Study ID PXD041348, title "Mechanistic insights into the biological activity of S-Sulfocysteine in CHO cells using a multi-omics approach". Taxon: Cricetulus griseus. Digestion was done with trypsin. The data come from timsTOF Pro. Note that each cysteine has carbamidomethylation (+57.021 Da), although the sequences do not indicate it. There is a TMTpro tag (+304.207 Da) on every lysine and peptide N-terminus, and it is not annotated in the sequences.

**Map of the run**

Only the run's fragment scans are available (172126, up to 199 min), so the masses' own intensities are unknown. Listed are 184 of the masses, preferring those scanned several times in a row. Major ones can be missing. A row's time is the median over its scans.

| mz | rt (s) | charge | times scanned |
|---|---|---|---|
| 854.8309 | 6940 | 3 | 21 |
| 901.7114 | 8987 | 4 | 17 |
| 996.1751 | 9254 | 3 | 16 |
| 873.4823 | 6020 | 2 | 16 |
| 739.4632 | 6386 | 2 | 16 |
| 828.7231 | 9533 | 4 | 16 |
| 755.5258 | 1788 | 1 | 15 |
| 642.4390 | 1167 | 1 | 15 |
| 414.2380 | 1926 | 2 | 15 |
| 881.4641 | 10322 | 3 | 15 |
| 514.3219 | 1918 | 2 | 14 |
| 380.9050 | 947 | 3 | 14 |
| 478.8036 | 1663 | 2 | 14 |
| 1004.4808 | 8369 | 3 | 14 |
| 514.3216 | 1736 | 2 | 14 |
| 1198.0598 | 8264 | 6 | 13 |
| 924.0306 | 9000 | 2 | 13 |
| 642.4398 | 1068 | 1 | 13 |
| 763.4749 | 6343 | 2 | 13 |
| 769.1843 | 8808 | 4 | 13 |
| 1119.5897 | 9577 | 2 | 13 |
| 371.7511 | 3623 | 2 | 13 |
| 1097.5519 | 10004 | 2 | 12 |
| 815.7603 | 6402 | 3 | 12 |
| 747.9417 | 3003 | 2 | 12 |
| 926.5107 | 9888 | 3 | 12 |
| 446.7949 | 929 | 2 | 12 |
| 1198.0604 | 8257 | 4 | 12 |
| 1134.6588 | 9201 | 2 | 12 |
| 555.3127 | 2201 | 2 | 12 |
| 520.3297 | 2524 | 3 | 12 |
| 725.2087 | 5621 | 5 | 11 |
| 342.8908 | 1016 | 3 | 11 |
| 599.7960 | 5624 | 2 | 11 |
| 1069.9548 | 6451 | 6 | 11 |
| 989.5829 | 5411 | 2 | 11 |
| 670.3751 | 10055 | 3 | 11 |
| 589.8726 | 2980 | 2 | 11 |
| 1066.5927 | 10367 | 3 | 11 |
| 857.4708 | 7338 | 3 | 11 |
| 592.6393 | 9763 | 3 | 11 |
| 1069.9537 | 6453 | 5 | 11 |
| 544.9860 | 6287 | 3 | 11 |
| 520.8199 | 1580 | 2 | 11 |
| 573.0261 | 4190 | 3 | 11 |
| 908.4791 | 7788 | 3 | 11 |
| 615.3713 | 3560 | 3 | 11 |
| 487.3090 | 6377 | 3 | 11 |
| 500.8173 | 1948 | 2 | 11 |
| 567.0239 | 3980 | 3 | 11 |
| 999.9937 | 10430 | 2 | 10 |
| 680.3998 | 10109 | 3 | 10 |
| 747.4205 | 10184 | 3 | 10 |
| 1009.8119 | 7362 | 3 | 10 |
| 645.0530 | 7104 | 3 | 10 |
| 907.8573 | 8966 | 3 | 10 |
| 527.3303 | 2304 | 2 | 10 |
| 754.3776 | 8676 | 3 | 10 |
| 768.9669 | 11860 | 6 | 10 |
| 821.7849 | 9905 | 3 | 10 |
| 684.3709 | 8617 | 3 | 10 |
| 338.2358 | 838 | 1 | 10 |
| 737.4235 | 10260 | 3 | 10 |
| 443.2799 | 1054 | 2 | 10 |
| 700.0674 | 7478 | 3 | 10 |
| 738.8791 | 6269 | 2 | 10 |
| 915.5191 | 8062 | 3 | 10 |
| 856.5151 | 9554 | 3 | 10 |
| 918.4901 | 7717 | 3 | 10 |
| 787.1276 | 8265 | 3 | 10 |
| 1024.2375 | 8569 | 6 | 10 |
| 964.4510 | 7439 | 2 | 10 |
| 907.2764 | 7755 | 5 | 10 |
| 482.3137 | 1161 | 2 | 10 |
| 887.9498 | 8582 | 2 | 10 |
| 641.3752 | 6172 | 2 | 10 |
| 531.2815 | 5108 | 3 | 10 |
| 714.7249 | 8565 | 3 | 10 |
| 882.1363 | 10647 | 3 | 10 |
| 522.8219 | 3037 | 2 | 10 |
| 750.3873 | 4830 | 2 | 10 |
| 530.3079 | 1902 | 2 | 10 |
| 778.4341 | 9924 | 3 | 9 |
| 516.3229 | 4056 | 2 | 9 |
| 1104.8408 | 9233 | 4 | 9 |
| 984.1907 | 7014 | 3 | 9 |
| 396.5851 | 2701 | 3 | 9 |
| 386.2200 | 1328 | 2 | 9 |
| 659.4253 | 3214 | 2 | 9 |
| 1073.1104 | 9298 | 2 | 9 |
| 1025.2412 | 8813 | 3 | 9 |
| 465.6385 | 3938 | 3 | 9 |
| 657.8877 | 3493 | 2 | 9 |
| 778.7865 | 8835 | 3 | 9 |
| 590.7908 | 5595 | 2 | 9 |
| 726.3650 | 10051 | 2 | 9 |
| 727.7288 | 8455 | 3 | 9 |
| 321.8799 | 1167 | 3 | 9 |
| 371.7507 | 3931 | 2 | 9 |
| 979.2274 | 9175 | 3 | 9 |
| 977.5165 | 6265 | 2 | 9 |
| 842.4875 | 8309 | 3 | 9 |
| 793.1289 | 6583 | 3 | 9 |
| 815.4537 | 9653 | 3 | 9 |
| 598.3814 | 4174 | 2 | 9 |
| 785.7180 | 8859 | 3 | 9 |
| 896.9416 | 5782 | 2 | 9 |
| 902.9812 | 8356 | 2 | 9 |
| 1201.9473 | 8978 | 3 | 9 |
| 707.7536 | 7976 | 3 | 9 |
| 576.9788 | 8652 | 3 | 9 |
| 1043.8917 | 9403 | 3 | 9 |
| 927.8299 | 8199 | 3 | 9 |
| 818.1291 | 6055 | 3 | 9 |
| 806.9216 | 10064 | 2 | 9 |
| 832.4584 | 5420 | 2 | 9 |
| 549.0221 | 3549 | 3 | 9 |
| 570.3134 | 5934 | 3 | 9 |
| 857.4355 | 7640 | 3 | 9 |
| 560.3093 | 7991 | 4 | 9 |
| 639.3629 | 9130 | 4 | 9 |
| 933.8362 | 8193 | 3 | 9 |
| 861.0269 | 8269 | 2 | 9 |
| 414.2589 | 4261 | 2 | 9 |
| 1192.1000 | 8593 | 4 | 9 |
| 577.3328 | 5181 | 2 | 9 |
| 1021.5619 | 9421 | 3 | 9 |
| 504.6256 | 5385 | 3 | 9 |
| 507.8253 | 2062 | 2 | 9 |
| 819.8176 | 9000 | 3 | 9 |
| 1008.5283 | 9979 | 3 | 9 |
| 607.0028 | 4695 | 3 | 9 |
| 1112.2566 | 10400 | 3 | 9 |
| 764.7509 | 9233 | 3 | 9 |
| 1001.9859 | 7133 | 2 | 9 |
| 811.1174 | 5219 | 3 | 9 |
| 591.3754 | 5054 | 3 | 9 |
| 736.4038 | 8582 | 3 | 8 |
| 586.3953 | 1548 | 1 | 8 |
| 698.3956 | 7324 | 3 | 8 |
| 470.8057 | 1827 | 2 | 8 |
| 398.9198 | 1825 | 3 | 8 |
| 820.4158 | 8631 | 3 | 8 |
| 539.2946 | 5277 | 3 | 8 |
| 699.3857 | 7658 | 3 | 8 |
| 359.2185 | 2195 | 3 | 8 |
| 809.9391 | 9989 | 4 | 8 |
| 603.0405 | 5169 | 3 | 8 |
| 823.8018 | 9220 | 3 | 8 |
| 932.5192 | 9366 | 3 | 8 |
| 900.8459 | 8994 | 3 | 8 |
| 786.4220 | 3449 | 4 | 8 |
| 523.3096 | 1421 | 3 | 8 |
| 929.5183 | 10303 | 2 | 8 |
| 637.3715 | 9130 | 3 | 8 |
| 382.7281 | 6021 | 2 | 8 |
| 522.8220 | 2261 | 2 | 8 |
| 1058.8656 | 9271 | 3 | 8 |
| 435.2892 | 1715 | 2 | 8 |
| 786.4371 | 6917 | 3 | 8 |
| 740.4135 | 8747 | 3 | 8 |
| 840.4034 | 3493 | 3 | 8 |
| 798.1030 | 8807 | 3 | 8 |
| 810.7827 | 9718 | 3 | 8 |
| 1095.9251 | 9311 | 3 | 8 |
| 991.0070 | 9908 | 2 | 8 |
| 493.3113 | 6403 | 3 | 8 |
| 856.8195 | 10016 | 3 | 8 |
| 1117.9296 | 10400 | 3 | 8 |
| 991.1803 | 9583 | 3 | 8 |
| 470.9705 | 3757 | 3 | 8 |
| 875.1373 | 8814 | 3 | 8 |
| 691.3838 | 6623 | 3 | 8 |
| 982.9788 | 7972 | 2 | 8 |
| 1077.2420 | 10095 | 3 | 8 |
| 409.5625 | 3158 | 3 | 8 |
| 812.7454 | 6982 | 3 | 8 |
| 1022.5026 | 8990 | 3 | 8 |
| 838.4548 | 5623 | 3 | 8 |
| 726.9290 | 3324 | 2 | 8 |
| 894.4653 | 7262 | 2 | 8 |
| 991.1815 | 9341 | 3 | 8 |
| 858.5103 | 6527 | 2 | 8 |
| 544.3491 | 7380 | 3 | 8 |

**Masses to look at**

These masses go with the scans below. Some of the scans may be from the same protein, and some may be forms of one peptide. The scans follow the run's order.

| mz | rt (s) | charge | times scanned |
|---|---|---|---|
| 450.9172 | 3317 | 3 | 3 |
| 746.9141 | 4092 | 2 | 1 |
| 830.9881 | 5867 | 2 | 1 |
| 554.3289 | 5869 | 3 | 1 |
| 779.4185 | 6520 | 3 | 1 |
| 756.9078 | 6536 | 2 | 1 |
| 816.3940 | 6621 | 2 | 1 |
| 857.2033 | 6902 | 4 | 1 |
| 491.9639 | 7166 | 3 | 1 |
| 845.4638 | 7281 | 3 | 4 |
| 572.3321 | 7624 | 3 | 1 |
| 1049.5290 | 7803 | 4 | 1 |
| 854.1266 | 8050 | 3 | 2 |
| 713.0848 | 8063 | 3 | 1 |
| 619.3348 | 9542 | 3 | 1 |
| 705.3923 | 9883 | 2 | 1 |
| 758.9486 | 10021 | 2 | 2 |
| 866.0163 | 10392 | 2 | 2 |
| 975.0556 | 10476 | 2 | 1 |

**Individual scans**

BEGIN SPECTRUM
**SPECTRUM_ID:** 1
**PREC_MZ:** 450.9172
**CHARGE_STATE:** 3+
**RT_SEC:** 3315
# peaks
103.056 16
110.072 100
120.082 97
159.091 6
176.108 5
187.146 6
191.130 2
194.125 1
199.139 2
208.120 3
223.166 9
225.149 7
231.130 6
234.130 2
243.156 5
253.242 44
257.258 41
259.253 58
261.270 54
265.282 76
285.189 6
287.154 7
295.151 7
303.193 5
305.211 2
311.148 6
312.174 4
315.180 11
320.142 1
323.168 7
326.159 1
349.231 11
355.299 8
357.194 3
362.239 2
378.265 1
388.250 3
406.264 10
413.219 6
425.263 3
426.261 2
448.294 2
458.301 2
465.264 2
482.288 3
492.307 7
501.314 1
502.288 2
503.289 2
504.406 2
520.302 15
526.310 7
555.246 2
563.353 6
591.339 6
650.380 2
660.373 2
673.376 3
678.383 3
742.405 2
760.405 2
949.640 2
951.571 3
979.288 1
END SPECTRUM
Best match: TNASFTIHR
Probability correct: 99%
Protein: von Willebrand factor A domain-containing protein 5A (I79_021281, G3IC91)
Marked peaks: 312.17 is y2; 425.26 is y3; 526.31 is y4; 673.38 is y5; 760.41 is y6; 406.26 is b1; 520.30 is b2; 591.34 is b3; 678.38 is b4; 295.15 is y2-NH3; 742.41 is y6-H2O; 502.29 is b2-H2O; 660.37 is b4-H2O; 378.27 is a1; 492.31 is a2; 563.35 is a3; 650.38 is a4; 110.07 is imm(H); 120.08 is imm(F); 305.21 is intact tag

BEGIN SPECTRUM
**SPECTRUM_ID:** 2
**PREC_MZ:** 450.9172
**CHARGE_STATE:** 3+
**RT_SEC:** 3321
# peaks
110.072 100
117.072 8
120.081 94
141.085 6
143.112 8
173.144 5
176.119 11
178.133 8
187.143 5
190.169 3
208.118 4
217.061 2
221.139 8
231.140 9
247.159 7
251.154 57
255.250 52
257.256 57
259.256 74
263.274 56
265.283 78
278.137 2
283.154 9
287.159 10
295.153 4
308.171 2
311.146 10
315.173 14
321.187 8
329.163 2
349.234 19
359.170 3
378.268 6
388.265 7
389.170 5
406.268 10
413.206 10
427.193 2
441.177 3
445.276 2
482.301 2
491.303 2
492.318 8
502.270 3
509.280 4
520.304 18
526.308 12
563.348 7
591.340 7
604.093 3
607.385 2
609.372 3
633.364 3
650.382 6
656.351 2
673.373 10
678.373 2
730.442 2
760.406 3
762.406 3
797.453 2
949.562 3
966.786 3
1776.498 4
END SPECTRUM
Same precursor as scan 1 and at about the same time. Recurring here: scan 1's b2, b3, b4, y4, y5 and y6.
Best match: TNASFTIHR
Probability correct: 99%
Protein: von Willebrand factor A domain-containing protein 5A (I79_021281, G3IC91)
Marked peaks: 526.31 is y4; 673.37 is y5; 760.41 is y6; 520.30 is b2; 591.34 is b3; 678.37 is b4; 295.15 is y2-NH3; 509.28 is y4-NH3; 656.35 is y5-NH3; 378.27 is a1; 563.35 is a3; 650.38 is a4; 110.07 is imm(H); 120.08 is imm(F)

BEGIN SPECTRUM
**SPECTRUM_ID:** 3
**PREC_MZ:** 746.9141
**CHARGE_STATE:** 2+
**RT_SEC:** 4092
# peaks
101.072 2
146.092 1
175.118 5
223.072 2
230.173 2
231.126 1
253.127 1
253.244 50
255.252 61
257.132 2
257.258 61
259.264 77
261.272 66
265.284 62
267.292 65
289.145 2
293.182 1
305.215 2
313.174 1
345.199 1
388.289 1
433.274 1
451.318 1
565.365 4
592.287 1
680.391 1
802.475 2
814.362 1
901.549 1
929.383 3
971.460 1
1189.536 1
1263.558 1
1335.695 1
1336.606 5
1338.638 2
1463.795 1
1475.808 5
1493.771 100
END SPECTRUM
Best match: QQQLVGSAMAR
Probability correct: 80%
Protein: EMILIN-1 (Emilin1, G3GXS2), if the peptide is right
Marked peaks: 175.12 is y1; 592.29 is y6; 433.27 is b1; 802.48 is b4; 901.55 is b5; 101.07 is imm(Q); 305.22 is intact tag
Probably mixed in: MSCMDNK/2 at m/z 747.37, with 451.32 is y1; 565.37 is y2; 680.39 is y3; 814.36 is b4; 929.38 is b5; 971.46 is y5

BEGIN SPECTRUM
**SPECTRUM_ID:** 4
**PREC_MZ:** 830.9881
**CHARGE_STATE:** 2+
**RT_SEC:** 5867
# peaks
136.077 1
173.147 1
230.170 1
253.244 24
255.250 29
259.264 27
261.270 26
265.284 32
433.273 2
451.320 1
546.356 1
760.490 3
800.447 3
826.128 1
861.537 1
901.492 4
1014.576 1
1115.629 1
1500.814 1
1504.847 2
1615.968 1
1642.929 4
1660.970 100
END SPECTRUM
Best match: QITITGYEK
Probability correct: 90%
Protein: Vigilin (Hdlbp, G3H4V0)
Marked peaks: 451.32 is y1; 800.45 is y4; 901.49 is y5; 1014.58 is y6; 1115.63 is y7; 433.27 is b1; 546.36 is b2; 760.49 is b4; 861.54 is b5; 1660.97 is prec; 136.08 is imm(Y)

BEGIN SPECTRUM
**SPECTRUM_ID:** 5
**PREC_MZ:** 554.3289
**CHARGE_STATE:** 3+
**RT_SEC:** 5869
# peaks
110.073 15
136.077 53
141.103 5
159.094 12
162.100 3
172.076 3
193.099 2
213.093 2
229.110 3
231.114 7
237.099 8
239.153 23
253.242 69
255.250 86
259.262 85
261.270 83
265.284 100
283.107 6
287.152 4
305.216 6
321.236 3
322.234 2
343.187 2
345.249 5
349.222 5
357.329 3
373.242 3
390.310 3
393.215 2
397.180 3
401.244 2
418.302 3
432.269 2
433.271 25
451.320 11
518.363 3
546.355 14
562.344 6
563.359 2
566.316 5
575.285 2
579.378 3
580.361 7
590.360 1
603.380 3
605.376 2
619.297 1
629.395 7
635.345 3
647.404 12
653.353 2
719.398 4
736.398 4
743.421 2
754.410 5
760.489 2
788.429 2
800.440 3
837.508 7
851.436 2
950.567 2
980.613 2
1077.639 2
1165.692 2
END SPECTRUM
Same neutral mass as scan 4, at another charge and at about the same time. Shared peaks include scan 4's b1, b2, b4, y1 and y4.
Best match: QITITGYEK
Probability correct: 98%
Protein: Vigilin (Hdlbp, G3H4V0)
Marked peaks: 451.32 is y1; 580.36 is y2; 743.42 is y3; 800.44 is y4; 433.27 is b1; 546.36 is b2; 647.40 is b3; 760.49 is b4; 562.34 is y2-H2O; 629.40 is b3-H2O; 518.36 is a2; 136.08 is imm(Y); 305.22 is intact tag

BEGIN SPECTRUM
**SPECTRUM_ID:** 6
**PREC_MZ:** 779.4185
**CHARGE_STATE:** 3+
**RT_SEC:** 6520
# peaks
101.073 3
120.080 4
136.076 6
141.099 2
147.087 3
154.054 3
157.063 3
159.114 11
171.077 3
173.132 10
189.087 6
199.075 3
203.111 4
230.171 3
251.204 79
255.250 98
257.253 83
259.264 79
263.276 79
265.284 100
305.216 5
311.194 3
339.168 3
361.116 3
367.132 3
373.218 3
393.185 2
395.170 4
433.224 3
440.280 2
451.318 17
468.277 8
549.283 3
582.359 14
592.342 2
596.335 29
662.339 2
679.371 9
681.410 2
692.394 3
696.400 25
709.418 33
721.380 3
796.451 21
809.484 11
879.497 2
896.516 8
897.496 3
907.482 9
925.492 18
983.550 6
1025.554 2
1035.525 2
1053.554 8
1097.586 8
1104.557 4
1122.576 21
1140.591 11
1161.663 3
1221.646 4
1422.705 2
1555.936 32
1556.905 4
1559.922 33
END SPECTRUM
Best match: YQLSEQSVNSSLNMK
Probability correct: 99%
Protein: von Willebrand factor A domain-containing protein 5A (I79_021281, G3IC91)
Marked peaks: 451.32 is y1; 582.36 is y2; 696.40 is y3; 809.48 is y4; 896.52 is y5; 983.55 is y6; 1097.59 is y7; 468.28 is b1; 596.34 is b2; 709.42 is b3; 796.45 is b4; 925.49 is b5; 1053.55 is b6; 1140.59 is b7; 679.37 is y3-NH3; 879.50 is y5-NH3; 692.39 is b3-NH3; 907.48 is b5-H2O; 1122.58 is b7-H2O; 1221.65 is b8-H2O; 1422.71 is b10-H2O; 440.28 is a1; 897.50 is a5; 1025.55 is a6; 136.08 is imm(Y); 305.22 is intact tag

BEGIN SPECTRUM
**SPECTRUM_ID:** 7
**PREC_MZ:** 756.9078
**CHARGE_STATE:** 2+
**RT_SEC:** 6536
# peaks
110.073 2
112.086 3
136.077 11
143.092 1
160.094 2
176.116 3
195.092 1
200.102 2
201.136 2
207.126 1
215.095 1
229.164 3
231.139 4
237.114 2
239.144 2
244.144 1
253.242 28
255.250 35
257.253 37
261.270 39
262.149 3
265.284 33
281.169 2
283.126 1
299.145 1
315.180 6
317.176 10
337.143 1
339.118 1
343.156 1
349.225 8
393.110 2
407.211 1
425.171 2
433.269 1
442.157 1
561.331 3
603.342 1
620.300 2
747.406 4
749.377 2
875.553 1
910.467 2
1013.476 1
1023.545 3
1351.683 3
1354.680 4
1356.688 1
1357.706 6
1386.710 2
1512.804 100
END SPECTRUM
Best match: GAQWYLIDSR
Probability correct: 90%
Protein: Ubiquitin carboxyl-terminal hydrolase (Usp4, A0A8C2LTD4)
Marked peaks: 262.15 is y2; 603.34 is y5; 433.27 is b2; 561.33 is b3; 747.41 is b4; 910.47 is b5; 1023.55 is b6; 749.38 is y6-NH3; 1512.80 is prec; 112.09 is imm(R-NH3); 136.08 is imm(Y)

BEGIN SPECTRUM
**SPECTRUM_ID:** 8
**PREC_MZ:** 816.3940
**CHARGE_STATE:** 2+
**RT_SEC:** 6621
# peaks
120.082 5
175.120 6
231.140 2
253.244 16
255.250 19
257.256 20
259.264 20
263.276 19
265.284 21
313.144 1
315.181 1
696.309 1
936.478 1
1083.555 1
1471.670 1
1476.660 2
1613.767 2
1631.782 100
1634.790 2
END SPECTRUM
Best match: GLNMSEFVCDR
Probability correct: 90%
Protein: Ubiquitin carboxyl-terminal hydrolase (Usp4, A0A8C2LTD4)
Marked peaks: 175.12 is y1; 696.31 is y5; 936.48 is b6; 1083.56 is b7; 1631.78 is prec; 120.08 is imm(F)

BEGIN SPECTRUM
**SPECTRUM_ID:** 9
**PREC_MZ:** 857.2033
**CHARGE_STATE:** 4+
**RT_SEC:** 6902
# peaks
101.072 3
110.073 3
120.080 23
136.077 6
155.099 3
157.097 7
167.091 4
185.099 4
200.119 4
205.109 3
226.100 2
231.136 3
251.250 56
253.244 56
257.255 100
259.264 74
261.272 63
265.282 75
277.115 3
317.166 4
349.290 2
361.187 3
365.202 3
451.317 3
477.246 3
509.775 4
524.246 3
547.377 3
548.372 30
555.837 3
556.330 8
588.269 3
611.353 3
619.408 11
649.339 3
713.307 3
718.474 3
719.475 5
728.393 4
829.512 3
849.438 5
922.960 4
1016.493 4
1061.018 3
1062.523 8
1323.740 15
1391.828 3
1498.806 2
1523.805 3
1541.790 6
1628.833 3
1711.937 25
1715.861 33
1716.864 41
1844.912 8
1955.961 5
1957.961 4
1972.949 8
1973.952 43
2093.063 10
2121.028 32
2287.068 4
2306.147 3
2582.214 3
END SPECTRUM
Best match: SSEKAPDMSSSEEFPSFGAQVAPK
Probability correct: 90%
Protein: Vigilin (Hdlbp, G3H4V0)
Marked peaks: 451.32 is y1; 548.37 is y2; 619.41 is y3; 718.47 is y4; 556.33 is b5^2+; 1323.74 is b7; 1541.79 is b9; 1628.83 is b10; 1715.86 is b11; 1844.91 is b12; 922.96 is b12^2+; 1973.95 is b13; 2121.03 is b14; 1061.02 is b14^2+; 829.51 is y5-NH3; 1523.81 is b9-H2O; 849.44 is b11-H2O^2+; 1955.96 is b13-H2O; 2287.07 is b16-H2O; 101.07 is imm(Q); 120.08 is imm(F); 1716.86 is b11 isotope

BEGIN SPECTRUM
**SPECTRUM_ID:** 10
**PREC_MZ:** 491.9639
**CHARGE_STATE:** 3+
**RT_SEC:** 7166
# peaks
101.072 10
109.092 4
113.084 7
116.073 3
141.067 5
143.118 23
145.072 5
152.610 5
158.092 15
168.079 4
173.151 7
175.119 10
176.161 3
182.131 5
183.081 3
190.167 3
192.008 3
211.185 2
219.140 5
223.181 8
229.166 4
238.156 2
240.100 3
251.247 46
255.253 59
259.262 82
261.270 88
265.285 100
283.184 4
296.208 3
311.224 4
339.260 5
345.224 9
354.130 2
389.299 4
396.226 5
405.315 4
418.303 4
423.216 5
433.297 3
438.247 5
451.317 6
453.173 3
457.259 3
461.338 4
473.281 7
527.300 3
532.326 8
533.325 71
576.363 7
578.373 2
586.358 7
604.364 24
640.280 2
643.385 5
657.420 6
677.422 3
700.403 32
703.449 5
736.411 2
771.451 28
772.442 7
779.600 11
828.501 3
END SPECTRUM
Best match: LDAVAGGLQGLR
Probability correct: 99%
Protein: EMILIN-1 (Emilin1, G3GXS2)
Marked peaks: 175.12 is y1; 345.22 is y3; 473.28 is y4; 586.36 is y5; 643.39 is y6; 700.40 is y7; 771.45 is y8; 418.30 is b1; 533.33 is b2; 604.36 is b3; 158.09 is y1-NH3; 576.36 is a3; 101.07 is imm(Q)

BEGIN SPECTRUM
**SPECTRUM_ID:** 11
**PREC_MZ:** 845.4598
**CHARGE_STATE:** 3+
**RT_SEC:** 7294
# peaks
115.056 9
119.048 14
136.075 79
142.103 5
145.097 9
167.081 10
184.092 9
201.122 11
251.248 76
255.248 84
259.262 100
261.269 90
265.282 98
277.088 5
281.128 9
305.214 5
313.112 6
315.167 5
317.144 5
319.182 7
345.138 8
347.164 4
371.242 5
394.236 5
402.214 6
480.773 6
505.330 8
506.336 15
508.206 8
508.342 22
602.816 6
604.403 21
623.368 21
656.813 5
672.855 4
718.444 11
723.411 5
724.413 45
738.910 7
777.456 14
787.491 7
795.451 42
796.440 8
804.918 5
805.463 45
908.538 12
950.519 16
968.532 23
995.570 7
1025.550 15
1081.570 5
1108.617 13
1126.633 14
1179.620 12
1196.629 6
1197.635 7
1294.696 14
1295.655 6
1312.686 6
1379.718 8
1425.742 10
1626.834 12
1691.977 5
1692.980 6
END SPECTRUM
Best match: SLVNSYGTADINSLATDGK
Probability correct: 99%
Protein: Ubiquitin carboxyl-terminal hydrolase (Usp4, A0A8C2LTD4)
Marked peaks: 508.34 is y2; 623.37 is y3; 724.41 is y4; 795.45 is y5; 908.54 is y6; 995.57 is y7; 505.33 is b2; 604.40 is b3; 718.44 is b4; 805.46 is b5; 968.53 is b6; 1025.55 is b7; 1197.64 is b9; 1312.69 is b10; 1425.74 is b11; 1626.83 is b13; 777.46 is y5-H2O; 950.52 is b6-H2O; 1108.62 is b8-H2O; 1179.62 is b9-H2O; 1295.66 is b10-NH3; 315.17 is int(INS); 345.14 is int(GTAD); 136.08 is imm(Y); 305.21 is intact tag

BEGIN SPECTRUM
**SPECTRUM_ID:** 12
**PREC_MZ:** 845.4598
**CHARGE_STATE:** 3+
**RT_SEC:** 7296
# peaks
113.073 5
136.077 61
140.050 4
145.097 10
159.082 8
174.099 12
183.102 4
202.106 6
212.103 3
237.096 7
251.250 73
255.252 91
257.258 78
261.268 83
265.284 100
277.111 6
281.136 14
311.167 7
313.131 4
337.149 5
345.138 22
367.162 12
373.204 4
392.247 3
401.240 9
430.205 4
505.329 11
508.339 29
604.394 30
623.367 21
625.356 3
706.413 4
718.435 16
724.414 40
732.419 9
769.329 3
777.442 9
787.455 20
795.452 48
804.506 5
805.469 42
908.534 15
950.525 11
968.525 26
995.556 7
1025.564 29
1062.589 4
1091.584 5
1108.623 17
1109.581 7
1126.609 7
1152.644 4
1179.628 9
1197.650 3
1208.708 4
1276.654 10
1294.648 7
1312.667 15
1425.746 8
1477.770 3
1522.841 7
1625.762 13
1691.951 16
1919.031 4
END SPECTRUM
The same precursor as scan 11 and at about the same time. The peaks in common include scan 11's b10, b11, y2, y3, y4, y5, y6 and y7.
Best match: SLVNSYGTADINSLATDGK
Probability correct: 99%
Protein: Ubiquitin carboxyl-terminal hydrolase (Usp4, A0A8C2LTD4)
Marked peaks: 508.34 is y2; 623.37 is y3; 724.41 is y4; 795.45 is y5; 908.53 is y6; 995.56 is y7; 392.25 is b1; 505.33 is b2; 604.39 is b3; 718.44 is b4; 805.47 is b5; 968.53 is b6; 1025.56 is b7; 1126.61 is b8; 1197.65 is b9; 1312.67 is b10; 1425.75 is b11; 706.41 is y4-H2O; 777.44 is y5-H2O; 1091.58 is y8-H2O; 787.46 is b5-H2O; 950.53 is b6-H2O; 1109.58 is b8-NH3; 1179.63 is b9-H2O; 1294.65 is b10-H2O; 345.14 is int(GTAD); 373.20 is int(SLAT); 136.08 is imm(Y)

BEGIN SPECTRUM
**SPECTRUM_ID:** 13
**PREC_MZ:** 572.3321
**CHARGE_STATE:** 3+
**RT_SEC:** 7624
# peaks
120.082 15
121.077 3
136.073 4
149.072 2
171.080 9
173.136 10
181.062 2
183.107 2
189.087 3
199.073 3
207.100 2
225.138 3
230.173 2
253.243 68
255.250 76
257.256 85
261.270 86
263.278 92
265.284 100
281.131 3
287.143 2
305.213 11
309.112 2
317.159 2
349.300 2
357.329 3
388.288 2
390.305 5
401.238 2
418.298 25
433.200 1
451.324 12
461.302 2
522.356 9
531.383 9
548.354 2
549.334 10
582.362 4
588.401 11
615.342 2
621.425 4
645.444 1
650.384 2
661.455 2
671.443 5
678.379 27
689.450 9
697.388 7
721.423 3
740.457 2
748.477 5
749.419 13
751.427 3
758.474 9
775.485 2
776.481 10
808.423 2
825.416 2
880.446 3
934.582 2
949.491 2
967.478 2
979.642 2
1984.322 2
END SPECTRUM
Best match: ILGTSLEDMK
Probability correct: 90%
Protein: von Willebrand factor A domain-containing protein 5A (I79_021281, G3IC91)
Marked peaks: 451.32 is y1; 582.36 is y2; 697.39 is y3; 418.30 is b1; 531.38 is b2; 588.40 is b3; 689.45 is b4; 776.48 is b5; 808.42 is y4-H2O; 671.44 is b4-H2O; 758.47 is b5-H2O; 390.31 is a1; 661.46 is a4; 305.21 is intact tag

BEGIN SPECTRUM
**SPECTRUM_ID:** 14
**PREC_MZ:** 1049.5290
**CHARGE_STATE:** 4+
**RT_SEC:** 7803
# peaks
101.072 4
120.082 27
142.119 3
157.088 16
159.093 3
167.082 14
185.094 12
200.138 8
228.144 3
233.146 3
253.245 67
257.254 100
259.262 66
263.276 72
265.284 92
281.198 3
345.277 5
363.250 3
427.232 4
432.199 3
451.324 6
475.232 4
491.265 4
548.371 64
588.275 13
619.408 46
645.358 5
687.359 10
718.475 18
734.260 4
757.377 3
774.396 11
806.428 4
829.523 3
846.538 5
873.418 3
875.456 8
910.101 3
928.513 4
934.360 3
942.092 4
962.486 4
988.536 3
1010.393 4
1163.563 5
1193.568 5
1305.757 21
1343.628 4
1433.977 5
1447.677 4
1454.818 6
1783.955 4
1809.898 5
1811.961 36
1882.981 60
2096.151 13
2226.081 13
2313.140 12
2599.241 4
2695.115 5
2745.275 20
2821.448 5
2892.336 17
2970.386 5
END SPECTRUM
Best match: DAPWTSNSSEKAPDM(ox)S(-h2o)SSEEFPSFGAQVAPK
Probability correct: 5%
Other candidates: DAPWTSNSSEKAPDM(ox)SS(-h2o)SEEFPSFGAQVAPK, 5%; DAPWTSNSSEKAPDM(ox)SSS(-h2o)EEFPSFGAQVAPK, 5%; DAPWTSNSSEKAPD(-h2o)M(ox)SSSEEFPSFGAQVAPK, 5%
Positional isomers that this scan does not fully resolve.
Protein: Vigilin (Hdlbp, G3H4V0), if the peptide is right
Marked peaks, taking the likeliest candidate: 451.32 is y1; 548.37 is y2; 619.41 is y3; 718.48 is y4; 846.54 is y5; 1305.76 is y10; 2313.14 is y19; 774.40 is b4; 875.46 is b5; 962.49 is b6; 1163.56 is b8; 1811.96 is b11; 1882.98 is b12; 829.52 is y5-NH3; 2970.39 is b22-NH3; 1783.96 is a11; 588.28 is int(PSFGAQ); 101.07 is imm(Q); 120.08 is imm(F); 159.09 is imm(W)

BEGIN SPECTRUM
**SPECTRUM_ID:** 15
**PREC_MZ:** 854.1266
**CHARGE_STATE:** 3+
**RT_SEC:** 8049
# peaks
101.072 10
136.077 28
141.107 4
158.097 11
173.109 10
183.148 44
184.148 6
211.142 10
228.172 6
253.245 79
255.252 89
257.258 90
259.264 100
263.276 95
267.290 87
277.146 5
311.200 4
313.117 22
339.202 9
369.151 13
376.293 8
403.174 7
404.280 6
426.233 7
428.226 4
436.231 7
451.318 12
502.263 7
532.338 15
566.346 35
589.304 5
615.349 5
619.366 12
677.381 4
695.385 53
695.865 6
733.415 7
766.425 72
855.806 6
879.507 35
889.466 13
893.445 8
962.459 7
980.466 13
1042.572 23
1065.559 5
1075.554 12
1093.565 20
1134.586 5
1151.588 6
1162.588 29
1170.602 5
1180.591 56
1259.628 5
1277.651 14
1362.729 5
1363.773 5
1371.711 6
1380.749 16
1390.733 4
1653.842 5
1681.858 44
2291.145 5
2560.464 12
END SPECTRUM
Best match: VQSNCSLSPIQYLAEDK
Probability correct: 99%
Protein: von Willebrand factor A domain-containing protein 5A (I79_021281, G3IC91)
Marked peaks: 451.32 is y1; 566.35 is y2; 695.39 is y3; 766.43 is y4; 879.51 is y5; 1042.57 is y6; 1380.75 is y9; 404.28 is b1; 532.34 is b2; 619.37 is b3; 733.42 is b4; 893.45 is b5; 980.47 is b6; 1093.57 is b7; 1180.59 is b8; 1277.65 is b9; 1390.73 is b10; 1681.86 is b12; 677.38 is y3-H2O; 962.46 is b6-H2O; 1075.55 is b7-H2O; 1162.59 is b8-H2O; 1259.63 is b9-H2O; 376.29 is a1; 1065.56 is a7; 1362.73 is a10; 339.20 is int(PIQ); 426.23 is int(SPIQ); 502.26 is int(PIQY); 615.35 is int(PIQYL); 101.07 is imm(Q); 136.08 is imm(Y)

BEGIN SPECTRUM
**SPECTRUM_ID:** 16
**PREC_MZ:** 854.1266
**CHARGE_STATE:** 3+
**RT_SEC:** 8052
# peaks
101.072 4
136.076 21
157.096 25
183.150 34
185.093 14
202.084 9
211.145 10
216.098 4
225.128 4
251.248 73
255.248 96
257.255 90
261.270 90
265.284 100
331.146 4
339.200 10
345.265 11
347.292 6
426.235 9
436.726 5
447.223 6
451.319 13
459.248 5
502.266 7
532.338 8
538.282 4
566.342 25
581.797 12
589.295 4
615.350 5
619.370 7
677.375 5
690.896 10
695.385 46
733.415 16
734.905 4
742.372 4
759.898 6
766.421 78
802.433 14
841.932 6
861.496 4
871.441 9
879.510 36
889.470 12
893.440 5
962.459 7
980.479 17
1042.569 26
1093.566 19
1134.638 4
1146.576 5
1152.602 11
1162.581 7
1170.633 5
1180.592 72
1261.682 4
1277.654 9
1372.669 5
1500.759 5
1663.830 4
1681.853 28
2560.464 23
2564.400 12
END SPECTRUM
Same precursor as scan 15 and at about the same time. Shared peaks include scan 15's b9, b12, y1, y2, y3, y4, y5 and y6.
Best match: VQSNCSLSPIQYLAEDK
Probability correct: 99%
Protein: von Willebrand factor A domain-containing protein 5A (I79_021281, G3IC91)
Marked peaks: 451.32 is y1; 566.34 is y2; 695.39 is y3; 766.42 is y4; 879.51 is y5; 1042.57 is y6; 1170.63 is y7; 690.90 is y9^2+; 532.34 is b2; 619.37 is b3; 733.42 is b4; 893.44 is b5; 980.48 is b6; 1093.57 is b7; 1180.59 is b8; 1277.65 is b9; 1681.85 is b12; 677.38 is y3-H2O; 861.50 is y5-H2O; 1152.60 is y7-H2O; 962.46 is b6-H2O; 1162.58 is b8-H2O; 1500.76 is b11-H2O; 1663.83 is b12-H2O; 339.20 is int(PIQ); 426.24 is int(SPIQ); 502.27 is int(PIQY); 615.35 is int(PIQYL); 101.07 is imm(Q); 136.08 is imm(Y)

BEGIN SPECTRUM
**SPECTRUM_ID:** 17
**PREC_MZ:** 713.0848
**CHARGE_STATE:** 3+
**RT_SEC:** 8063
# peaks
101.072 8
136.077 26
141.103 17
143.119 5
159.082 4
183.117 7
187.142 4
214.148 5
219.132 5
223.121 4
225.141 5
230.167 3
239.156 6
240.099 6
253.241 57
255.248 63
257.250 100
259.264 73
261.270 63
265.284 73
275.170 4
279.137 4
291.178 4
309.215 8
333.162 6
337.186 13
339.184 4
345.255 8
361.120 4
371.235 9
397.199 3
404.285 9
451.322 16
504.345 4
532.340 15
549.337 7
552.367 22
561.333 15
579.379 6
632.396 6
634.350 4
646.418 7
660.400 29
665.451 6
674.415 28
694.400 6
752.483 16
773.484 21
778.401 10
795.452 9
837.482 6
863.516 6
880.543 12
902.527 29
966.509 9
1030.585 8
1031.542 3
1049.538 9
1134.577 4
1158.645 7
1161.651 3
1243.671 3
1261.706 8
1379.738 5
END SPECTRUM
Best match: VQQLEQQVQSLTK
Probability correct: 99%
Protein: EMILIN-1 (Emilin1, G3GXS2)
Marked peaks: 451.32 is y1; 552.37 is y2; 665.45 is y3; 752.48 is y4; 880.54 is y5; 404.29 is b1; 532.34 is b2; 660.40 is b3; 773.48 is b4; 902.53 is b5; 1030.59 is b6; 1158.65 is b7; 863.52 is y5-NH3; 504.35 is a2; 101.07 is imm(Q)

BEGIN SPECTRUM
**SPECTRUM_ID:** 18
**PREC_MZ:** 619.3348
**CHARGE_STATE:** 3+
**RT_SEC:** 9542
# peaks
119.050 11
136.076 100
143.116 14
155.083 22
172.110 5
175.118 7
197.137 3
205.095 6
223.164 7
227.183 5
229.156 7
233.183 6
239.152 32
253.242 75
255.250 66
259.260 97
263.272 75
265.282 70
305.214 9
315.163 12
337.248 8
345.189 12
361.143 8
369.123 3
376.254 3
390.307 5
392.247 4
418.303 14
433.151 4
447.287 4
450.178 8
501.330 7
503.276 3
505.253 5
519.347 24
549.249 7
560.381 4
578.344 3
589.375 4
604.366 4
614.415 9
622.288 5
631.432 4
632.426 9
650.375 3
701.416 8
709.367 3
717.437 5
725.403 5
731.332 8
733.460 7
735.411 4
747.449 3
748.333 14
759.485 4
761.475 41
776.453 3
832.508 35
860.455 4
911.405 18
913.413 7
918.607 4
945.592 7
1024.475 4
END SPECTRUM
Best match: LTLEALYQAVCDR
Probability correct: 99%
Protein: Ubiquitin carboxyl-terminal hydrolase (Usp4, A0A8C2LTD4)
Marked peaks: 175.12 is y1; 450.18 is y3; 549.25 is y4; 748.33 is y6; 911.41 is y7; 1024.48 is y8; 418.30 is b1; 519.35 is b2; 632.43 is b3; 761.48 is b4; 832.51 is b5; 945.59 is b6; 433.15 is y3-NH3; 501.33 is b2-H2O; 614.42 is b3-H2O; 390.31 is a1; 136.08 is imm(Y); 305.21 is intact tag

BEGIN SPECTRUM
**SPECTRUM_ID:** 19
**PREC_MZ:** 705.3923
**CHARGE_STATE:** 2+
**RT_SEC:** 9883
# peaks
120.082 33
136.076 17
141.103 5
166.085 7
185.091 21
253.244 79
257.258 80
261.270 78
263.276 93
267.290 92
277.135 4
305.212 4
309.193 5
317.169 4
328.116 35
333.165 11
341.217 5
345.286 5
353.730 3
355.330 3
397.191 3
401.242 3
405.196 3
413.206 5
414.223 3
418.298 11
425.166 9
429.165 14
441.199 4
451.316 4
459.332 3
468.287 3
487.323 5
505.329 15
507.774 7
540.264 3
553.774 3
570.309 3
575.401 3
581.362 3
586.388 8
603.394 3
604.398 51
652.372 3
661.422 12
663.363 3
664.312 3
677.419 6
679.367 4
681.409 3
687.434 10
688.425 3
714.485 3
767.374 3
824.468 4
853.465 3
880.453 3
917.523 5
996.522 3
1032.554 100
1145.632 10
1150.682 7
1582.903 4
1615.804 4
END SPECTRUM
Best match: LSVTPDDLVF
Probability correct: 99%
Protein: von Willebrand factor A domain-containing protein 5A (I79_021281, G3IC91)
Marked peaks: 166.09 is y1; 418.30 is b1; 505.33 is b2; 604.40 is b3; 917.52 is b6; 1032.55 is b7; 1145.63 is b8; 487.32 is b2-H2O; 586.39 is b3-H2O; 687.43 is b4-H2O; 441.20 is int(PDDL); 540.26 is int(PDDLV); 120.08 is imm(F); 305.21 is intact tag

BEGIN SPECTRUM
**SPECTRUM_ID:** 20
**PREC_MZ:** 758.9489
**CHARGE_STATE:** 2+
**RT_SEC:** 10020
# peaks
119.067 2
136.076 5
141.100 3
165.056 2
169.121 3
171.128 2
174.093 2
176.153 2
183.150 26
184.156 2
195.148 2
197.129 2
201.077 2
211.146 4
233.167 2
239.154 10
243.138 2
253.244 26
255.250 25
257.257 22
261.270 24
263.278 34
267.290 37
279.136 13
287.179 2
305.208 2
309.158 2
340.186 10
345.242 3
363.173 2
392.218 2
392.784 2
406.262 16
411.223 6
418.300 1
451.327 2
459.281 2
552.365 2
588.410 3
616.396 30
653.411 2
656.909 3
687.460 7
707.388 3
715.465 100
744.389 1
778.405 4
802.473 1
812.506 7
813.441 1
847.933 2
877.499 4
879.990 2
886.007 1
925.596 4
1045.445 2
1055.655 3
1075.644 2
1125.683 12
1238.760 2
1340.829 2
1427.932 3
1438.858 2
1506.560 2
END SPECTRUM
Best match: TPIVPLEALPY
Probability correct: 99%
Protein: von Willebrand factor A domain-containing protein 5A (I79_021281, G3IC91)
Marked peaks: 279.14 is y2; 392.22 is y3; 406.26 is b1; 616.40 is b3; 715.47 is b4; 812.51 is b5; 925.60 is b6; 1125.68 is b8; 1238.76 is b9; 588.41 is a3; 340.19 is int(PLE); 411.22 is int(PLEA); 136.08 is imm(Y)

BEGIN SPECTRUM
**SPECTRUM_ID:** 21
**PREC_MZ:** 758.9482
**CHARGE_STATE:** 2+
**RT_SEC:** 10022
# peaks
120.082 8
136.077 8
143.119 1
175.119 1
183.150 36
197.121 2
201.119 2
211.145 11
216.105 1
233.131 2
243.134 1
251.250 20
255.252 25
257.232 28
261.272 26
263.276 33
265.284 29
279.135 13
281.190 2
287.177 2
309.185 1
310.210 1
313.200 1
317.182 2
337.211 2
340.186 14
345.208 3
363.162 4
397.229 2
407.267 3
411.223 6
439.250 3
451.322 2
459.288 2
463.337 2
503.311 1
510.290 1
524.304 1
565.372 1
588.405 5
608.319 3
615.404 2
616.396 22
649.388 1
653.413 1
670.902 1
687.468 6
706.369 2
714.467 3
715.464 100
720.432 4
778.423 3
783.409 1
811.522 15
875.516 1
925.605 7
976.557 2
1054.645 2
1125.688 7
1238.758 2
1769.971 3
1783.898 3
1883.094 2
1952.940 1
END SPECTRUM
Same precursor as scan 20 and at about the same time. The peaks in common include scan 20's b3, b4, b6, b8, b9 and y2.
Best match: TPIVPLEALPY
Probability correct: 99%
Protein: von Willebrand factor A domain-containing protein 5A (I79_021281, G3IC91)
Marked peaks: 279.14 is y2; 503.31 is b2; 616.40 is b3; 715.46 is b4; 925.61 is b6; 1054.65 is b7; 1125.69 is b8; 1238.76 is b9; 588.41 is a3; 687.47 is a4; 310.21 is int(PIV); 340.19 is int(PLE); 407.27 is int(PIVP); 411.22 is int(PLEA); 524.30 is int(PLEAL); 649.39 is int(PIVPLE); 136.08 is imm(Y)

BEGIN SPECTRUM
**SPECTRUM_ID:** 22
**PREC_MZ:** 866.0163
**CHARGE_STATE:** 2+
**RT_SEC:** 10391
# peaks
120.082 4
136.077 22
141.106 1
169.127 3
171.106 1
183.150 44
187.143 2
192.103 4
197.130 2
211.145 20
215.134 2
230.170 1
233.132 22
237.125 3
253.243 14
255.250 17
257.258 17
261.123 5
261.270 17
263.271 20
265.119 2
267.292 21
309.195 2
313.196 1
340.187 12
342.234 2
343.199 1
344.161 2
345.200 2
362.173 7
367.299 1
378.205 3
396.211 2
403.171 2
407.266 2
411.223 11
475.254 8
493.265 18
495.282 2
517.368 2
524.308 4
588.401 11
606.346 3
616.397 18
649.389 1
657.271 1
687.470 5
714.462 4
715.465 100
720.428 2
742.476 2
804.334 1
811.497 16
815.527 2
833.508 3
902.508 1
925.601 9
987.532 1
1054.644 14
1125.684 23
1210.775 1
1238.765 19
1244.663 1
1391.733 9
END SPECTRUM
Relative to scan 20, the neutral mass is about 214.13 Da heavier. Recurring here: scan 20's b3, b4, b6, b8 and b9. Moved by the same mass: that scan's y2 to 493.27 (y4 here), y3 to 606.35 (y5 here).
Best match: TPIVPLEALPYTL
Probability correct: 99%
Protein: von Willebrand factor A domain-containing protein 5A (I79_021281, G3IC91)
Marked peaks: 396.21 is y3; 493.27 is y4; 606.35 is y5; 616.40 is b3; 715.47 is b4; 925.60 is b6; 1054.64 is b7; 1125.68 is b8; 1238.77 is b9; 378.21 is y3-H2O; 475.25 is y4-H2O; 588.40 is a3; 687.47 is a4; 1210.78 is a9; 183.15 is int(PI-CO); 197.13 is int(VP); 211.15 is int(PI); 237.13 is int(YT-CO); 261.12 is int(PY); 265.12 is int(YT); 340.19 is int(PLE); 344.16 is int(PYT-H2O); 362.17 is int(PYT); 407.27 is int(PIVP); 411.22 is int(PLEA); 524.31 is int(PLEAL); 649.39 is int(PIVPLE); 136.08 is imm(Y)

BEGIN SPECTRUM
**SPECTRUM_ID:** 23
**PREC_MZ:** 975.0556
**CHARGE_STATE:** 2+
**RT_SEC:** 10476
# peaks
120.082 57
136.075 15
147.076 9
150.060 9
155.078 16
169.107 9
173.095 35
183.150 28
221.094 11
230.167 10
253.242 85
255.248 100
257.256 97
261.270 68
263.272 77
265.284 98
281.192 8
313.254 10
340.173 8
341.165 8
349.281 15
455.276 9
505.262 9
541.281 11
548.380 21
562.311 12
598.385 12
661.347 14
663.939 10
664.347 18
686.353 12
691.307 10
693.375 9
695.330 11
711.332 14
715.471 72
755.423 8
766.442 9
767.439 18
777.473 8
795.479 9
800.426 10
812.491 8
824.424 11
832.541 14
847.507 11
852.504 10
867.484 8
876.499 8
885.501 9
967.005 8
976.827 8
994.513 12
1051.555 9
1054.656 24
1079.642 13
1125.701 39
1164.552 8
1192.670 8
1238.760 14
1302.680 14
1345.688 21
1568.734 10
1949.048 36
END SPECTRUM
Against scan 22, this peptide measures about 218.08 Da heavier. Shared peaks include scan 22's b4, b7, b8 and b9. Moved by the same mass: scan 22's y4 to 711.33 (y6 here), y5 to 824.42 (y7 here).
Best match: TPIVPLEALPYTLSM
Probability correct: 55%
Protein: von Willebrand factor A domain-containing protein 5A (I79_021281, G3IC91), if the peptide is right
Marked peaks: 150.06 is y1; 711.33 is y6; 824.42 is y7; 715.47 is b4; 1054.66 is b7; 1125.70 is b8; 1238.76 is b9; 598.39 is b3-H2O; 136.08 is imm(Y)

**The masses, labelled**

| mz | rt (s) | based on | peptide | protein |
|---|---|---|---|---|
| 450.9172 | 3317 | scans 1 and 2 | TNASFTIHR | von Willebrand factor A domain-containing protein 5A (G3IC91) |
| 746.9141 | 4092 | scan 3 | QQQLVGSAMAR (uncertain) | Emilin1, if the peptide is right |
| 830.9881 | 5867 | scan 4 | QITITGYEK | Hdlbp |
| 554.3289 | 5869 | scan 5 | QITITGYEK | Hdlbp |
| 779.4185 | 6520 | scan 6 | YQLSEQSVNSSLNMK | von Willebrand factor A domain-containing protein 5A (G3IC91) |
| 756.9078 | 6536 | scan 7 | GAQWYLIDSR | Usp4 |
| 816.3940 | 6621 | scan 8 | GLNMSEFVCDR | Usp4 |
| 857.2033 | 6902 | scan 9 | SSEKAPDMSSSEEFPSFGAQVAPK | Hdlbp |
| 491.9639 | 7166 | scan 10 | LDAVAGGLQGLR | Emilin1 |
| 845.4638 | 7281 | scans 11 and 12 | SLVNSYGTADINSLATDGK | Usp4 |
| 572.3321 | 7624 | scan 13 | ILGTSLEDMK | von Willebrand factor A domain-containing protein 5A (G3IC91) |
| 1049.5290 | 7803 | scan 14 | DAPWTSNSSEKAPDM(ox)S(-h2o)SSEEFPSFGAQVAPK (only a guess) | Hdlbp, if the peptide is right |
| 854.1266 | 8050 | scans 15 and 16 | VQSNCSLSPIQYLAEDK | von Willebrand factor A domain-containing protein 5A (G3IC91) |
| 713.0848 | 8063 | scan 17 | VQQLEQQVQSLTK | Emilin1 |
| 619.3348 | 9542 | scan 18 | LTLEALYQAVCDR | Usp4 |
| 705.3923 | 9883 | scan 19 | LSVTPDDLVF | von Willebrand factor A domain-containing protein 5A (G3IC91) |
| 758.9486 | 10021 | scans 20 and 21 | TPIVPLEALPY | von Willebrand factor A domain-containing protein 5A (G3IC91) |
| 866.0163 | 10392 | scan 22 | TPIVPLEALPYTL | von Willebrand factor A domain-containing protein 5A (G3IC91) |
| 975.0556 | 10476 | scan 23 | TPIVPLEALPYTLSM (uncertain) | von Willebrand factor A domain-containing protein 5A (G3IC91), if the peptide is right |

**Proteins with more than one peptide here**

- Scans 1, 2, 6, 13, 15, 16, 19, 20, 21 and 22: 7 peptides of von Willebrand factor A domain-containing protein 5A (I79_021281, G3IC91). These scans cover residues 153-180, 195-211, 594-602, 749-758 and 823-832 of its 832 residues. Scan 23 may belong here too.
- Scans 4, 5 and 9: 2 peptides of Vigilin (Hdlbp, G3H4V0). These scans cover residues 1100-1108 and 1237-1260 of its 1268 residues. Scan 14 may belong here too.
- Scans 7, 8, 11, 12 and 18: 4 peptides of Ubiquitin carboxyl-terminal hydrolase (Usp4, A0A8C2LTD4). These scans cover residues 31-40, 614-626, 709-727 and 847-857 of its 963 residues.
- Scans 10 and 17: 2 peptides of EMILIN-1 (Emilin1, G3GXS2). These scans cover residues 180-192 and 738-749 of its 1017 residues. Scan 3 may belong here too.